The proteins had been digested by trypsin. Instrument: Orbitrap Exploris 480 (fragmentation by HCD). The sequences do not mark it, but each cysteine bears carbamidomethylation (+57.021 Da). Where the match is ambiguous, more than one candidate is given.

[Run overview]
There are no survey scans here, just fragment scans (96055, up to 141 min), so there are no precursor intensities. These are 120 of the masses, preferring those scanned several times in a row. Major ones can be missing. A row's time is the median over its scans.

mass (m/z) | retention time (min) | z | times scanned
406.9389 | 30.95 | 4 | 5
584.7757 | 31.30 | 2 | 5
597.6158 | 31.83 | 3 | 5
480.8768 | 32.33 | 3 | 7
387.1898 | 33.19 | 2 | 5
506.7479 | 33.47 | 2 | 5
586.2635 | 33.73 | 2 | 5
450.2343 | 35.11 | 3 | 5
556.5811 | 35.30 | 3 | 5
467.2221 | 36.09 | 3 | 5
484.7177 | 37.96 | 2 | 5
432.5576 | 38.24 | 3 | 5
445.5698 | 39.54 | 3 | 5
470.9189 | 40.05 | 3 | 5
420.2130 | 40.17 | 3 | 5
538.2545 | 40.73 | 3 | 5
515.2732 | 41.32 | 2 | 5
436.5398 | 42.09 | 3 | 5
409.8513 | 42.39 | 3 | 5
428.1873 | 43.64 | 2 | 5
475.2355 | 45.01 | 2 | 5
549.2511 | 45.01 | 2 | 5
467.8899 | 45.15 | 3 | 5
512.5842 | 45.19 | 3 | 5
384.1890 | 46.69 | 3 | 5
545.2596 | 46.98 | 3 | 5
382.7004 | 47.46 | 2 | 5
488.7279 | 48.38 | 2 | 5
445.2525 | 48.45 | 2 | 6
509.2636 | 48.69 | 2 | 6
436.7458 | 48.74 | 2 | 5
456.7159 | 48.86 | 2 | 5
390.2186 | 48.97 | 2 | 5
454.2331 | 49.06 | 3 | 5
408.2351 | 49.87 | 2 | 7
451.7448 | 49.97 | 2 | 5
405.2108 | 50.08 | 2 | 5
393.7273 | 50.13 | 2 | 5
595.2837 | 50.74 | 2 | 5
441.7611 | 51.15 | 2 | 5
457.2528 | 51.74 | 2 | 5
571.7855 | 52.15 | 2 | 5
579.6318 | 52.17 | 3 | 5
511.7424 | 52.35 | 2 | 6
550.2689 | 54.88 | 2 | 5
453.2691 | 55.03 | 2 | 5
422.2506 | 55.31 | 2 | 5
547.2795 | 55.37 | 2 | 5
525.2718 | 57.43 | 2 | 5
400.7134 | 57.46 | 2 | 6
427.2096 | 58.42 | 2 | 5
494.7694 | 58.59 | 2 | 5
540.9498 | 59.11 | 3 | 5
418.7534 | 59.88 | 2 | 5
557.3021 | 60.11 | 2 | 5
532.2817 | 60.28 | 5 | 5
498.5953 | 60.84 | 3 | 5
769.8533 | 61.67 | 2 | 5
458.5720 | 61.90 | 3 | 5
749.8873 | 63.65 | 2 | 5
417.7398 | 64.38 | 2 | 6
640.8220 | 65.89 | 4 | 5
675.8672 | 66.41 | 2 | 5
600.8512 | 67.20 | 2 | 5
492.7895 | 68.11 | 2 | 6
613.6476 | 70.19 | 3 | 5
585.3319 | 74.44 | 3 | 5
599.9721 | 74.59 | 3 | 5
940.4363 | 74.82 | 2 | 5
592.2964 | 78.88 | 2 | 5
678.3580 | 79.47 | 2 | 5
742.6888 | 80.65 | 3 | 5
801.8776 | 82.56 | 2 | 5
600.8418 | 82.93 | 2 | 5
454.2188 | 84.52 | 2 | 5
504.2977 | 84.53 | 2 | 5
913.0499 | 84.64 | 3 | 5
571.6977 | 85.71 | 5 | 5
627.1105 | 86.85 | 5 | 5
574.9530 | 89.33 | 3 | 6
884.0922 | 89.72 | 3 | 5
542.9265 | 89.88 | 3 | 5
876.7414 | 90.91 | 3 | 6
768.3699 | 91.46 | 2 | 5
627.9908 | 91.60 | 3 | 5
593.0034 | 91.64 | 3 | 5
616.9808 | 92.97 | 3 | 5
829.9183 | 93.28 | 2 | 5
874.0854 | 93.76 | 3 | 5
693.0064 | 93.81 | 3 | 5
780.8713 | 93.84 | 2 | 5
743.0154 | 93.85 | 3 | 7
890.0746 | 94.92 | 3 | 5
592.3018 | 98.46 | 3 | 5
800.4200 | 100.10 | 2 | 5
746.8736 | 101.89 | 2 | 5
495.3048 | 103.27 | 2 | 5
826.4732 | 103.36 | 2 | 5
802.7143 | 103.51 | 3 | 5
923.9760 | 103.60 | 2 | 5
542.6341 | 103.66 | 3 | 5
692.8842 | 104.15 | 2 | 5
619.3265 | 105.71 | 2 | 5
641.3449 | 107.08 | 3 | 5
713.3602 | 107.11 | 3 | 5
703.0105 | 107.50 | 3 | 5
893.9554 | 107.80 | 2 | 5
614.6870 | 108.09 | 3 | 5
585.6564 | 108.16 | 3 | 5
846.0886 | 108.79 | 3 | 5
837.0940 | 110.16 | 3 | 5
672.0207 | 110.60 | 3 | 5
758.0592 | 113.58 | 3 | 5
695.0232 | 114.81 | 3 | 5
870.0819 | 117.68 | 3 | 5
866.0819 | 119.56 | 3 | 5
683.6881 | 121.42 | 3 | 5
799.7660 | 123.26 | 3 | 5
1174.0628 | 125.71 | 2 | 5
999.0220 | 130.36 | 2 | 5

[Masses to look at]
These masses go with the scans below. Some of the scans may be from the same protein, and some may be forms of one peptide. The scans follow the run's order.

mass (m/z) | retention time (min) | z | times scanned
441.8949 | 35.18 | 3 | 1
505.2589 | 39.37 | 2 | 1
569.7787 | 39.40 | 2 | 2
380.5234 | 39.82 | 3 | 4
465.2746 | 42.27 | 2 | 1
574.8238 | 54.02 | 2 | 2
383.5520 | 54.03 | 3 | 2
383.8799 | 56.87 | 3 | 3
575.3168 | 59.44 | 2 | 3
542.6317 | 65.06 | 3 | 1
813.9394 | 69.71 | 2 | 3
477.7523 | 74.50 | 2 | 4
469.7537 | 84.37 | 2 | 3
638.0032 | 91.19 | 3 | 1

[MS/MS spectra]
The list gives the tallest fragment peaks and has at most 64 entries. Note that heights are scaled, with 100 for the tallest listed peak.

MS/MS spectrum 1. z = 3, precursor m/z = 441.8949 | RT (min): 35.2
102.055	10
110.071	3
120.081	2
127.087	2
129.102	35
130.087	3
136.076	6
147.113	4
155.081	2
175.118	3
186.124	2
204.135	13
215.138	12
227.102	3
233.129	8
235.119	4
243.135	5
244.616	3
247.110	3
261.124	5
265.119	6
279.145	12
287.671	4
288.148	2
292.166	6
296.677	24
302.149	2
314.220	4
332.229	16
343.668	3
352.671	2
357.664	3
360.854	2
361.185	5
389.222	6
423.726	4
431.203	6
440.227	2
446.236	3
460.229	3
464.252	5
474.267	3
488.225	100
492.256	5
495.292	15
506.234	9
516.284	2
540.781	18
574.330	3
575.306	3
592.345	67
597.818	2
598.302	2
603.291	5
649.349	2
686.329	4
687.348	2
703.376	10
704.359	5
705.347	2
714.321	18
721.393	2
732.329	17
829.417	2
Top candidate: EYRGPEPYKGK
Estimated confidence: 99%
Source protein: Large ribosomal subunit protein uL6 (rplF, Q1MIC6, Rhizobium johnstonii)
Peak identities: [(488.225, "b4-H2O"), (592.345, "y5"), (129.102, "y1-H2O"), (296.677, "y5 2+"), (714.321, "b6-H2O"), (732.329, "b6"), (332.229, "y3"), (495.292, "y4"), (204.135, "y2"), (703.376, "y6-H2O"), (102.055, "a1"), (506.234, "b4"), (233.129, "internal-PY-CO"), (431.203, "b3-H2O"), (389.222, "internal-PYK"), (292.166, "internal-YK"), (265.119, "a2"), (136.076, "imm(Y)"), (704.359, "y6-NH3"), (603.291, "b5"), (261.124, "internal-PY"), (314.220, "y3-H2O"), (147.113, "y1"), (357.664, "b6-H2O 2+"), (130.087, "y1-NH3"), (244.616, "b4-H2O 2+"), (227.102, "internal-PE"), (440.227, "internal-RGPE"), (155.081, "internal-GP"), (721.393, "y6"), (186.124, "y2-H2O"), (597.818, "y10 2+"), (516.284, "y9 2+"), (302.149, "b5 2+"), (127.087, "internal-GP-CO")]

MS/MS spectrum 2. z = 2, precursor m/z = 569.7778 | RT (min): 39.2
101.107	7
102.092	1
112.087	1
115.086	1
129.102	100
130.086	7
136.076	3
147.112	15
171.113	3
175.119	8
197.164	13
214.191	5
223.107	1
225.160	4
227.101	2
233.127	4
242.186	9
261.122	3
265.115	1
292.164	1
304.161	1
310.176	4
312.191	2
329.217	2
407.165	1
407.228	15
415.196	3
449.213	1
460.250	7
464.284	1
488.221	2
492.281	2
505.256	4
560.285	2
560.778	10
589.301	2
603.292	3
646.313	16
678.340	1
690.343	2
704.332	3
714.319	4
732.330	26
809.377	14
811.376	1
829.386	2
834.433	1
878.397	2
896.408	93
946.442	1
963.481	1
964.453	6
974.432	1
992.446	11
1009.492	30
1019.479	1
Compared with scan 1, this peptide measures about 185.12 Da lighter. The peaks in common include that scan's b5, b6 and y1. Shifted by that mass, divided by the ion's charge: scan 1's y4 to 310.176 (y2 here), y5 to 407.228 (y3 here), y10 2+ to 505.256 (y8 2+ here).
Top candidate: EYRGPEPYK
Estimated confidence: 99%
Source protein: Large ribosomal subunit protein uL6 (rplF, Q1MIC6, Rhizobium johnstonii)
Peak identities: [(129.102, "y1-H2O"), (732.330, "b6"), (147.112, "y1"), (407.228, "y3"), (992.446, "b8"), (560.778, "prec-H2O 2+"), (101.107, "imm(K)"), (130.086, "y1-NH3"), (964.453, "a8"), (505.256, "y8 2+"), (714.319, "b6-H2O"), (310.176, "y2"), (704.332, "a6"), (136.076, "imm(Y)"), (603.292, "b5"), (415.196, "b7 2+"), (829.386, "b7"), (690.343, "y6"), (488.221, "b4-H2O"), (974.432, "b8-H2O"), (265.115, "a2"), (449.213, "b3"), (811.376, "b7-H2O"), (292.164, "y2-H2O"), (112.087, "imm(R-NH3)")]
Probably mixed in: KISYGEGVER (2+, m/z 569.30): y1 175.119, b2 242.186, y2 304.161, b3 329.217, y4 460.250, b4 492.281, y6 646.313, b6 678.340, y7 809.377, b8 834.433, y8 896.408, b9 963.481, y9 1009.492

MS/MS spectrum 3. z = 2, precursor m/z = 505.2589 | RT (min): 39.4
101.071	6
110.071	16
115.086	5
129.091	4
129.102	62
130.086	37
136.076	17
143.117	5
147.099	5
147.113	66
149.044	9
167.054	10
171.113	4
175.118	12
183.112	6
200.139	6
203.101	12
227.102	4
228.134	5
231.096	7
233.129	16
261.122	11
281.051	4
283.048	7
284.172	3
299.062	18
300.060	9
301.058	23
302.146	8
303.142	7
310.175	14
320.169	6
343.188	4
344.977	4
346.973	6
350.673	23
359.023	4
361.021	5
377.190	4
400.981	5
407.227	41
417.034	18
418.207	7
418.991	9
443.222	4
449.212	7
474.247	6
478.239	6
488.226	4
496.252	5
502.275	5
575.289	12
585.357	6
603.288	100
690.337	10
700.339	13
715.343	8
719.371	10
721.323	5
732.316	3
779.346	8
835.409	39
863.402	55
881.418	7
Against scan 2, the neutral mass is about 129.04 Da lighter. The peaks in common include that scan's y1, y2, y3 and y6. Moved by the same mass, divided by the ion's charge: scan 2's b3 to 320.169 (b2 here), b5 to 474.247 (b4 here), b6 to 603.288 (b5 here), b7 to 700.339 (b6 here), b7 2+ to 350.673 (b6 2+ here).
Top candidate: YRGPEPYK
Estimated confidence: 99%
Source protein: Large ribosomal subunit protein uL6 (rplF, Q1MIC6, Rhizobium johnstonii)
Peak identities: [(603.288, "b5"), (147.113, "y1"), (129.102, "y1-H2O"), (863.402, "b7"), (407.227, "y3"), (835.409, "a7"), (130.086, "y1-NH3"), (350.673, "b6 2+"), (136.076, "imm(Y)"), (233.129, "internal-PY-CO"), (310.175, "y2"), (700.339, "b6"), (575.289, "a5"), (261.122, "internal-PY"), (690.337, "y6"), (302.146, "b5 2+"), (303.142, "b2-NH3"), (474.247, "b4"), (320.169, "b2"), (496.252, "prec-H2O 2+"), (377.190, "b3"), (227.102, "internal-PE")]

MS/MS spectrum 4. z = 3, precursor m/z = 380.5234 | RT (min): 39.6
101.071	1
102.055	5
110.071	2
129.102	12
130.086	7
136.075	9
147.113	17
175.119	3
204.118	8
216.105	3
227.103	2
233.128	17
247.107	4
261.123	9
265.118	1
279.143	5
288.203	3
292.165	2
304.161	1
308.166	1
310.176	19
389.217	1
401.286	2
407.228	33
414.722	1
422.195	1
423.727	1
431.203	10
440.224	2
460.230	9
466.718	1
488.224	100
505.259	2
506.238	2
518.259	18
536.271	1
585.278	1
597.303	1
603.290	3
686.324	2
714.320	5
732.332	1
Top candidate: EYRGPEPYK at M+1
Estimated confidence: 99%
Source protein: Large ribosomal subunit protein uL6 (rplF, Q1MIC6, Rhizobium johnstonii)
Peak identities: [(488.224, "b4-H2O"), (407.228, "y3"), (310.176, "y2"), (518.259, "y4-H2O"), (233.128, "internal-PY-CO"), (147.113, "y1"), (129.102, "y1-H2O"), (431.203, "b3-H2O"), (261.123, "internal-PY"), (136.075, "imm(Y)"), (204.118, "y3 2+"), (130.086, "y1-NH3"), (102.055, "a1"), (714.320, "b6-H2O"), (216.105, "b3-H2O 2+"), (603.290, "b5"), (292.165, "y2-H2O"), (505.259, "y8 2+"), (227.103, "internal-PE"), (506.238, "b4"), (440.224, "internal-RGPE"), (265.118, "a2"), (585.278, "b5-H2O"), (423.727, "y7 2+"), (536.271, "y4"), (732.332, "b6"), (414.722, "y7-H2O 2+"), (389.217, "y3-H2O")]

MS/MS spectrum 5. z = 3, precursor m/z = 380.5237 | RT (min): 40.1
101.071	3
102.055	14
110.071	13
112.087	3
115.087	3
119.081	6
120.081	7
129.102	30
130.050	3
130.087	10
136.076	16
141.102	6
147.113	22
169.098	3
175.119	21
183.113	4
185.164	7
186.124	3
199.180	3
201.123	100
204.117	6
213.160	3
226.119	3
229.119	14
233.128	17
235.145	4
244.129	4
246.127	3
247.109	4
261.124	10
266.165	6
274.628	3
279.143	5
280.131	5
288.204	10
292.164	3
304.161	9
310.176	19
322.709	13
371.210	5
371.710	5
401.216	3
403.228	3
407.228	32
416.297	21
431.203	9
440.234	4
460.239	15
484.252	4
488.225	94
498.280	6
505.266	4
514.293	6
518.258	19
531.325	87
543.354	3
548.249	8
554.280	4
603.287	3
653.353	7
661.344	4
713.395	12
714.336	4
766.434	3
Top candidate: EYRGPEPYK at M+1
Estimated confidence: 99%
Source protein: Large ribosomal subunit protein uL6 (rplF, Q1MIC6, Rhizobium johnstonii)
Peak identities: [(488.225, "b4-H2O"), (407.228, "y3"), (129.102, "y1-H2O"), (147.113, "y1"), (518.258, "y4-H2O"), (310.176, "y2"), (136.076, "imm(Y)"), (102.055, "a1"), (130.087, "y1-NH3"), (431.203, "b3-H2O"), (204.117, "y3 2+"), (112.087, "imm(R-NH3)"), (292.164, "y2-H2O"), (603.287, "b5")]

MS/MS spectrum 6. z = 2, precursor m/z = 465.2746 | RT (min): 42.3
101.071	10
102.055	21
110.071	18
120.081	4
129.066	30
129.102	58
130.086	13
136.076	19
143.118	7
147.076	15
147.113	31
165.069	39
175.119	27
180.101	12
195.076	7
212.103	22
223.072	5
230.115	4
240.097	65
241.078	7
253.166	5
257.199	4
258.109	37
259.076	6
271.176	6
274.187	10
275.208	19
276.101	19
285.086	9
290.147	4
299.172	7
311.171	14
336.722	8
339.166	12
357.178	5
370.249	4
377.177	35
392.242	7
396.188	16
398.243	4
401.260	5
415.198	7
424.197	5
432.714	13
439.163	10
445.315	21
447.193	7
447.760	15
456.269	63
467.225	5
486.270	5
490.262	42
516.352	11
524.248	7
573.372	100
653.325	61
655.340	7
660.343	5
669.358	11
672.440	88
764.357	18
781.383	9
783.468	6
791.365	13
Top candidate: EQVANLKK
Estimated confidence: 35%
Source protein: Caudovirus prohead protease family protein (KQP74_03065, A0AB38UFL6, Bacteroides thetaiotaomicron), if the peptide is right
Peak identities: [(573.372, "y5"), (672.440, "y6"), (240.097, "b2-H2O"), (456.269, "prec-H2O 2+"), (129.102, "y1-H2O"), (258.109, "b2"), (147.113, "y1"), (102.055, "a1"), (275.208, "y2"), (130.086, "y1-NH3"), (339.166, "b3-H2O"), (101.071, "imm(Q)"), (336.722, "y6 2+"), (392.242, "y7-NH3 2+"), (524.248, "b5-H2O"), (655.340, "b6"), (299.172, "internal-QVA"), (783.468, "y7-NH3"), (357.178, "b3"), (257.199, "y2-H2O"), (230.115, "a2")]
Probably mixed in: M(+15.99)QYLSDR (2+, m/z 464.71): y1 175.119, b2 276.101, y2 290.147, y3 377.177, b3 439.163, y4 490.262, y5 653.325, y6 781.383

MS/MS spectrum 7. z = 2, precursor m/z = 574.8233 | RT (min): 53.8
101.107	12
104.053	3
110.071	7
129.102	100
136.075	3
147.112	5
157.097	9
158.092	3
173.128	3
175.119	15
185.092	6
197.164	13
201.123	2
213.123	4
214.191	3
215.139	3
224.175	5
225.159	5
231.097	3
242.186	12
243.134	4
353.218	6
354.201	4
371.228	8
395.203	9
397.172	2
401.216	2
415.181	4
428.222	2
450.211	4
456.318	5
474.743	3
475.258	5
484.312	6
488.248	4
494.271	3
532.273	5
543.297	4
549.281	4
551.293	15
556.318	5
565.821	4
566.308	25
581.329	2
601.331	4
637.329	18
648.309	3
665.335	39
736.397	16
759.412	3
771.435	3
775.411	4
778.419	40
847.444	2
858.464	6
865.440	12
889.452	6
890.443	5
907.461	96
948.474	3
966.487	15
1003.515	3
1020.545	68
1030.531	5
Top candidate: KLEINGVGYR
Estimated confidence: 99%
Source protein: Large ribosomal subunit protein uL6 (rplF, Q1MIC6, Rhizobium johnstonii)
Peak identities: [(129.102, "internal-GV-CO"), (907.461, "y8"), (1020.545, "y9"), (778.419, "y7"), (665.335, "y6"), (566.308, "prec-NH3 2+"), (175.119, "y1"), (551.293, "y5"), (242.186, "b2"), (101.107, "a1"), (395.203, "y3"), (157.097, "internal-GV"), (371.228, "b3"), (889.452, "y8-H2O"), (484.312, "b4"), (353.218, "b3-H2O"), (225.159, "b2-NH3"), (224.175, "b2-H2O"), (890.443, "y8-NH3"), (456.318, "a4"), (243.134, "internal-LE"), (565.821, "prec-H2O 2+"), (354.201, "b3-NH3"), (136.075, "imm(Y)"), (158.092, "y1-NH3"), (648.309, "y6-NH3"), (214.191, "a2"), (494.271, "y4"), (215.139, "internal-LE-CO"), (1003.515, "y9-NH3"), (581.329, "b5-NH3")]
Probably mixed in: SPTEVAYVER (2+, m/z 575.79): b2 185.092, b4 415.181, y5 637.329, y6 736.397, y7 865.440, y8 966.487

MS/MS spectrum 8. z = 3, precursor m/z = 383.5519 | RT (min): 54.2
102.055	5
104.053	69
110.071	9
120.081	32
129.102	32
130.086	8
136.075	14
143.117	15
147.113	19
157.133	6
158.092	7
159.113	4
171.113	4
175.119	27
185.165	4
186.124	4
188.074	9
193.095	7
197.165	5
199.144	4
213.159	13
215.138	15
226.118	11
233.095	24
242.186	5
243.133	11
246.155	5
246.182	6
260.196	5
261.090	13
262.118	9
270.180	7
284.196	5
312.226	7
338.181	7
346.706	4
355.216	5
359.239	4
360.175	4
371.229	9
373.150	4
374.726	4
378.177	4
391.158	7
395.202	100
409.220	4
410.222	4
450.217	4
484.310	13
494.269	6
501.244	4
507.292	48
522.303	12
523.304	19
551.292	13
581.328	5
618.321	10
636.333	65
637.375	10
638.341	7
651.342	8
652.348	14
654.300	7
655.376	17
Same neutral mass as scan 7, at another charge and at about the same time. Shared peaks include that scan's b2, b3, b4, y1, y3, y4 and y5.
Top candidate: KLEINGVGYR
Estimated confidence: 99%
Source protein: Large ribosomal subunit protein uL6 (rplF, Q1MIC6, Rhizobium johnstonii)
Peak identities: [(395.202, "y3"), (175.119, "y1"), (655.376, "b6"), (136.075, "imm(Y)"), (484.310, "b4"), (551.292, "y5"), (371.229, "b3"), (158.092, "y1-NH3"), (338.181, "y2"), (494.269, "y4"), (102.055, "imm(E)"), (581.328, "b5-NH3"), (242.186, "b2"), (378.177, "y3-NH3")]

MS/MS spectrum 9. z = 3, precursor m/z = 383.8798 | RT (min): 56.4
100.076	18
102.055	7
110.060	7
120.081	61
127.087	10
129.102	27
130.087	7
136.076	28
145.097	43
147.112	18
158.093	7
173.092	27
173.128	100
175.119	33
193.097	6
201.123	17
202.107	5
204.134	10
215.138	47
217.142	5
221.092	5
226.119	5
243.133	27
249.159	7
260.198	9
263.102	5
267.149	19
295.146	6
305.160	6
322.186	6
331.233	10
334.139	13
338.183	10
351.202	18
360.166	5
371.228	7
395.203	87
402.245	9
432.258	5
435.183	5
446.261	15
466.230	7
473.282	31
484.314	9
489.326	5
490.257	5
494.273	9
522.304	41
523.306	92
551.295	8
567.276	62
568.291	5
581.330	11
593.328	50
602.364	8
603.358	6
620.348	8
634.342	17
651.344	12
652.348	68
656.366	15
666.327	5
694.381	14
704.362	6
Against scan 8, this peptide measures about 0.98 Da heavier. The peaks in common include that scan's b3, b4, y1, y2, y3, y4 and y5. Shifted by that mass: scan 8's b6 to 656.366.
Top candidate: KLEIN(+0.98)GVGYR
Estimated confidence: 99%
Source protein: Large ribosomal subunit protein uL6 (rplF, Q1MIC6, Rhizobium johnstonii)
Peak identities: [(395.203, "y3"), (175.119, "y1"), (136.076, "imm(Y)"), (656.366, "b6"), (581.330, "b5-H2O"), (338.183, "y2"), (484.314, "b4"), (494.273, "y4"), (551.295, "y5"), (371.228, "b3"), (102.055, "imm(E)"), (158.093, "y1-NH3"), (666.327, "y6")]

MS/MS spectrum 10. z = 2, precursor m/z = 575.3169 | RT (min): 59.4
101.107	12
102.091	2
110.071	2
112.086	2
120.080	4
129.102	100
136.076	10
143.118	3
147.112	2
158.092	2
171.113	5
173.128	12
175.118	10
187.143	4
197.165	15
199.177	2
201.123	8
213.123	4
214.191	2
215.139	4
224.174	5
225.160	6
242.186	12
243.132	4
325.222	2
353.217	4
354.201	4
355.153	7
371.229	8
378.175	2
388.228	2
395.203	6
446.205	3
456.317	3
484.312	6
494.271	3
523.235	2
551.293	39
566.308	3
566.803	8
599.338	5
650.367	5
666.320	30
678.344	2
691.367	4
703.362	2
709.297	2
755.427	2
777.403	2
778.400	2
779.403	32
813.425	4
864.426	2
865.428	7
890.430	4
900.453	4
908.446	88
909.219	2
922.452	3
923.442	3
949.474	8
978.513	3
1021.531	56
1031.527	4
The same neutral mass as scan 9, in a different charge state, but 3 min later. The peaks in common include that scan's b3, b4, y1, y3, y4, y5 and y6.
Top candidate: KLEIN(+0.98)GVGYR
Estimated confidence: 99%
Source protein: Large ribosomal subunit protein uL6 (rplF, Q1MIC6, Rhizobium johnstonii)
Peak identities: [(908.446, "y8"), (1021.531, "y9"), (551.293, "y5"), (779.403, "y7"), (666.320, "y6"), (242.186, "b2"), (101.107, "a1"), (175.118, "y1"), (136.076, "imm(Y)"), (371.229, "b3"), (566.803, "prec-NH3 2+"), (225.160, "b2-NH3"), (395.203, "y3"), (484.312, "b4"), (599.338, "b5"), (224.174, "b2-H2O"), (215.139, "internal-LE-CO"), (353.217, "b3-H2O"), (890.430, "y8-H2O"), (243.132, "internal-LE"), (354.201, "b3-NH3"), (456.317, "a4"), (566.308, "prec-H2O 2+"), (494.271, "y4"), (378.175, "y3-NH3"), (755.427, "b7"), (112.086, "imm(R-NH3)"), (158.092, "y1-NH3"), (214.191, "a2")]

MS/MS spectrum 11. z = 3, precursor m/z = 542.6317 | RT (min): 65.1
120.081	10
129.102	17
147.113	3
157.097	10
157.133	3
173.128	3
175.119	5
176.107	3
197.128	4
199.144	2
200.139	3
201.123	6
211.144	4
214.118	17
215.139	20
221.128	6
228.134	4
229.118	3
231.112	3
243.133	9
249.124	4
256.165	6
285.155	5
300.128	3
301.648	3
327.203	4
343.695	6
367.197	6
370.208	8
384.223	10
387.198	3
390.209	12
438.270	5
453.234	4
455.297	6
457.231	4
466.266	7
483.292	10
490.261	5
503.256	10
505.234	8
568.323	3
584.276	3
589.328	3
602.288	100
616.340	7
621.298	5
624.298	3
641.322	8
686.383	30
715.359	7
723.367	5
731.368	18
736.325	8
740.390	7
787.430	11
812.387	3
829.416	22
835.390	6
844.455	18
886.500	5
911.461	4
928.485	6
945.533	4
Top candidate: LENNAVVVTPVNQTK
Estimated confidence: 99%
Source protein: Large ribosomal subunit protein uL6 (rplF, Q1MIC6, Rhizobium johnstonii)
Peak identities: [(686.383, "y6"), (215.139, "a2"), (129.102, "y1-H2O"), (787.430, "y7"), (384.223, "internal-NAVV"), (243.133, "b2"), (641.322, "b6"), (740.390, "b7"), (343.695, "y6 2+"), (886.500, "y8"), (285.155, "internal-NAV"), (723.367, "b7-NH3"), (490.261, "y4"), (624.298, "b6-NH3"), (589.328, "y5"), (147.113, "y1"), (300.128, "internal-NNA")]
Probably mixed in: FTVDAYPDR (2+, m/z 542.26): y1 175.119, b2 249.124, y3 387.198, y5 621.298, y6 736.325, y7 835.390

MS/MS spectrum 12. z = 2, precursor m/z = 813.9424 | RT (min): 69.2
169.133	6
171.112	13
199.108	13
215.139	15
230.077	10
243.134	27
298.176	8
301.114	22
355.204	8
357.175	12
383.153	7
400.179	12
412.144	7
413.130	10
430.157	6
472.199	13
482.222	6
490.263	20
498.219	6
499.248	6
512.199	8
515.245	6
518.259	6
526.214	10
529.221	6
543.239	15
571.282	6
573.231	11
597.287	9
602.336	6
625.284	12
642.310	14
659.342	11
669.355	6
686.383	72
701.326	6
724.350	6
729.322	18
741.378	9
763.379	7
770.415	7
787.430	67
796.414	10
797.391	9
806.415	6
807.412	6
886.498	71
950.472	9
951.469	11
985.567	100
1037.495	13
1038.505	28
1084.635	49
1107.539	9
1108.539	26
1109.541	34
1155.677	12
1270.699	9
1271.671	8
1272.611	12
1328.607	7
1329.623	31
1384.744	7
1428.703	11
Compared with scan 11, this peptide measures about 1.00 Da heavier. Recurring here: that scan's b2, y4, y6, y7 and y8. Shifted by that mass: that scan's b6 to 642.310, b7 to 741.378.
Top candidate: LENN(+0.98)AVVVTPVNQTK
Estimated confidence: 98%
Source protein: Large ribosomal subunit protein uL6 (rplF, Q1MIC6, Rhizobium johnstonii)
Peak identities: [(985.567, "y9"), (686.383, "y6"), (886.498, "y8"), (787.430, "y7"), (1084.635, "y10"), (243.134, "b2"), (301.114, "internal-NN(+0.98)A"), (490.263, "y4"), (543.239, "b5"), (215.139, "a2"), (642.310, "b6"), (199.108, "internal-TP"), (171.112, "internal-AV"), (472.199, "b4"), (625.284, "b6-NH3"), (1155.677, "y11"), (357.175, "b3"), (400.179, "internal-NN(+0.98)AV"), (526.214, "b5-NH3"), (230.077, "internal-NN(+0.98)"), (1270.699, "y12"), (741.378, "b7"), (298.176, "internal-VTP"), (1384.744, "y13"), (515.245, "a5"), (430.157, "internal-ENN(+0.98)A"), (669.355, "y6-NH3"), (724.350, "b7-NH3")]

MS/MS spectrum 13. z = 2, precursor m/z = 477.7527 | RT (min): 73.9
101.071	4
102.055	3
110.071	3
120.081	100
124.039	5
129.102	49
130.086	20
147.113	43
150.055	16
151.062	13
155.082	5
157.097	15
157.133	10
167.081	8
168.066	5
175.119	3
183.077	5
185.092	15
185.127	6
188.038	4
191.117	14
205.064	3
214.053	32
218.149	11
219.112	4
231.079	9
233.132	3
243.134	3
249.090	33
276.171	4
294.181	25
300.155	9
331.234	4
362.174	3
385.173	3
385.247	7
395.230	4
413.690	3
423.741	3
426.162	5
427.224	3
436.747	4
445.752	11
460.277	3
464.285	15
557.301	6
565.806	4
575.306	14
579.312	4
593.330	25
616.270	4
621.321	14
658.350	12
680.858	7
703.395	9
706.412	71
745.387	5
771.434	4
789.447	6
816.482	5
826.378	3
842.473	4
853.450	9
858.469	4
Top candidate: TM(+15.99)IEGIFK
Estimated confidence: 99%
Source protein: Large ribosomal subunit protein uL6 (rplF, Q1MIC6, Rhizobium johnstonii)
Peak identities: [(120.081, "imm(F)"), (706.412, "y6"), (129.102, "y1-H2O"), (147.113, "y1"), (249.090, "b2"), (294.181, "y2"), (593.330, "y5"), (130.086, "y1-NH3"), (464.285, "y4"), (185.092, "b2-CH4SO"), (445.752, "prec-CH4SO 2+"), (231.079, "b2-H2O"), (853.450, "y7"), (300.155, "internal-IEG"), (789.447, "y7-CH4SO"), (276.171, "y2-H2O"), (395.230, "y7-CH4SO 2+"), (362.174, "b3"), (427.224, "y7 2+"), (243.134, "internal-IE"), (102.055, "imm(E)")]

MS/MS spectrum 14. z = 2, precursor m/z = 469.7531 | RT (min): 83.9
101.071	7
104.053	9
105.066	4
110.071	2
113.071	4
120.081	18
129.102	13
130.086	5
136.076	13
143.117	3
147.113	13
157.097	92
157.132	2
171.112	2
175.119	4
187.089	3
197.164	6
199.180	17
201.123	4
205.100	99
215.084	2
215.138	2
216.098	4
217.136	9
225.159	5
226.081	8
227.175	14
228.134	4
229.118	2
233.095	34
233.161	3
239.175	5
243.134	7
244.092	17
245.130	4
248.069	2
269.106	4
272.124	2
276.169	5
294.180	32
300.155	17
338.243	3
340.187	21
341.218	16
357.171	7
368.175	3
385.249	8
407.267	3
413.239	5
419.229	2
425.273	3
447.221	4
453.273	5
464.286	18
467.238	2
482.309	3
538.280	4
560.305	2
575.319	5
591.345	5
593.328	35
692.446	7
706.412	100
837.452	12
Compared with scan 13, the neutral mass is about 16.00 Da lighter. Shared peaks include scan 13's y1, y2, y4, y5 and y6. Shifted by that mass, divided by the ion's charge: that scan's b2 to 233.095, y7 to 837.452, y7 2+ to 419.229.
Top candidate: TMIEGIFK
Estimated confidence: 99%
Source protein: Large ribosomal subunit protein uL6 (rplF, Q1MIC6, Rhizobium johnstonii)
Peak identities: [(706.412, "y6"), (205.100, "a2"), (593.328, "y5"), (233.095, "b2"), (294.180, "y2"), (120.081, "imm(F)"), (464.286, "y4"), (300.155, "internal-IEG"), (147.113, "y1"), (129.102, "y1-H2O"), (837.452, "y7"), (104.053, "imm(M)"), (217.136, "internal-MI-CO"), (243.134, "internal-IE"), (276.169, "y2-H2O"), (130.086, "y1-NH3"), (413.239, "internal-IEGI"), (575.319, "y5-H2O"), (447.221, "internal-EGIF"), (245.130, "internal-MI"), (143.117, "internal-GI-CO"), (407.267, "y3"), (215.138, "internal-IE-CO"), (419.229, "y7 2+"), (171.112, "internal-GI"), (215.084, "b2-H2O")]

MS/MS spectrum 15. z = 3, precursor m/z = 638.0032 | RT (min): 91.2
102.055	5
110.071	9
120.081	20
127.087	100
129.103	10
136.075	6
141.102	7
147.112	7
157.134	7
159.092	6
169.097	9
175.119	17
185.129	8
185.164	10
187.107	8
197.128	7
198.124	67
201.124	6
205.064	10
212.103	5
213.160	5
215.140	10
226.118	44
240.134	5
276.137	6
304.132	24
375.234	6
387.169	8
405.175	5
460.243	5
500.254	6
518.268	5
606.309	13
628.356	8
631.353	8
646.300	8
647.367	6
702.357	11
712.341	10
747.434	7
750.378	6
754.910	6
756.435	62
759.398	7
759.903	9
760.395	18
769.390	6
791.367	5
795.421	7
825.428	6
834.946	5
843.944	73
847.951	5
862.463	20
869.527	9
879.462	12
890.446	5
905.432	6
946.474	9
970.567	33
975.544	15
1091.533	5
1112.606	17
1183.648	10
Top candidate: APAPGEPVPAPKGEPAANGGK
Estimated confidence: 25%
Source protein: Caudovirus prohead protease family protein (KQP74_03065, A0AB38UFL6, Bacteroides thetaiotaomicron), if the peptide is right
Peak identities: [(760.395, "b17-H2O 2+"), (1112.606, "b12"), (129.103, "y1-H2O"), (759.903, "y16 2+"), (169.097, "b2"), (187.107, "y2-NH3"), (141.102, "a2"), (147.112, "y1"), (240.134, "b3"), (102.055, "imm(E)")]

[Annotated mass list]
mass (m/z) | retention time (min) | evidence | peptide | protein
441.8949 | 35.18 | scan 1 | EYRGPEPYKGK | rplF
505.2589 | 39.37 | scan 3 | YRGPEPYK | rplF
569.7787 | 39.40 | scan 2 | EYRGPEPYK | rplF
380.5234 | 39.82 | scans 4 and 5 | EYRGPEPYK at M+1 | rplF
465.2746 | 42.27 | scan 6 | EQVANLKK (only a guess) | Caudovirus prohead protease family protein (A0AB38UFL6), if the peptide is right
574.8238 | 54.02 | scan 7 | KLEINGVGYR | rplF
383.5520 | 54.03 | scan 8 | KLEINGVGYR | rplF
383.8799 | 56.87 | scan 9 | KLEIN(+0.98)GVGYR | rplF
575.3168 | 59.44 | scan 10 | KLEIN(+0.98)GVGYR | rplF
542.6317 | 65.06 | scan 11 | LENNAVVVTPVNQTK | rplF
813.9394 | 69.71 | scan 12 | LENN(+0.98)AVVVTPVNQTK | rplF
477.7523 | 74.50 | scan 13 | TM(+15.99)IEGIFK | rplF
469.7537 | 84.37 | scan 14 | TMIEGIFK | rplF
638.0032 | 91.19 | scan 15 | APAPGEPVPAPKGEPAANGGK (only a guess) | Caudovirus prohead protease family protein (A0AB38UFL6), if the peptide is right

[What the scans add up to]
- Scans 1, 2, 3, 4, 5, 7, 8, 9, 10, 11, 12, 13 and 14: 6 peptides of Large ribosomal subunit protein uL6 (rplF, Q1MIC6, Rhizobium johnstonii). These scans cover residues 45-59, 70-77, 86-95 and 150-160 of its 177 residues.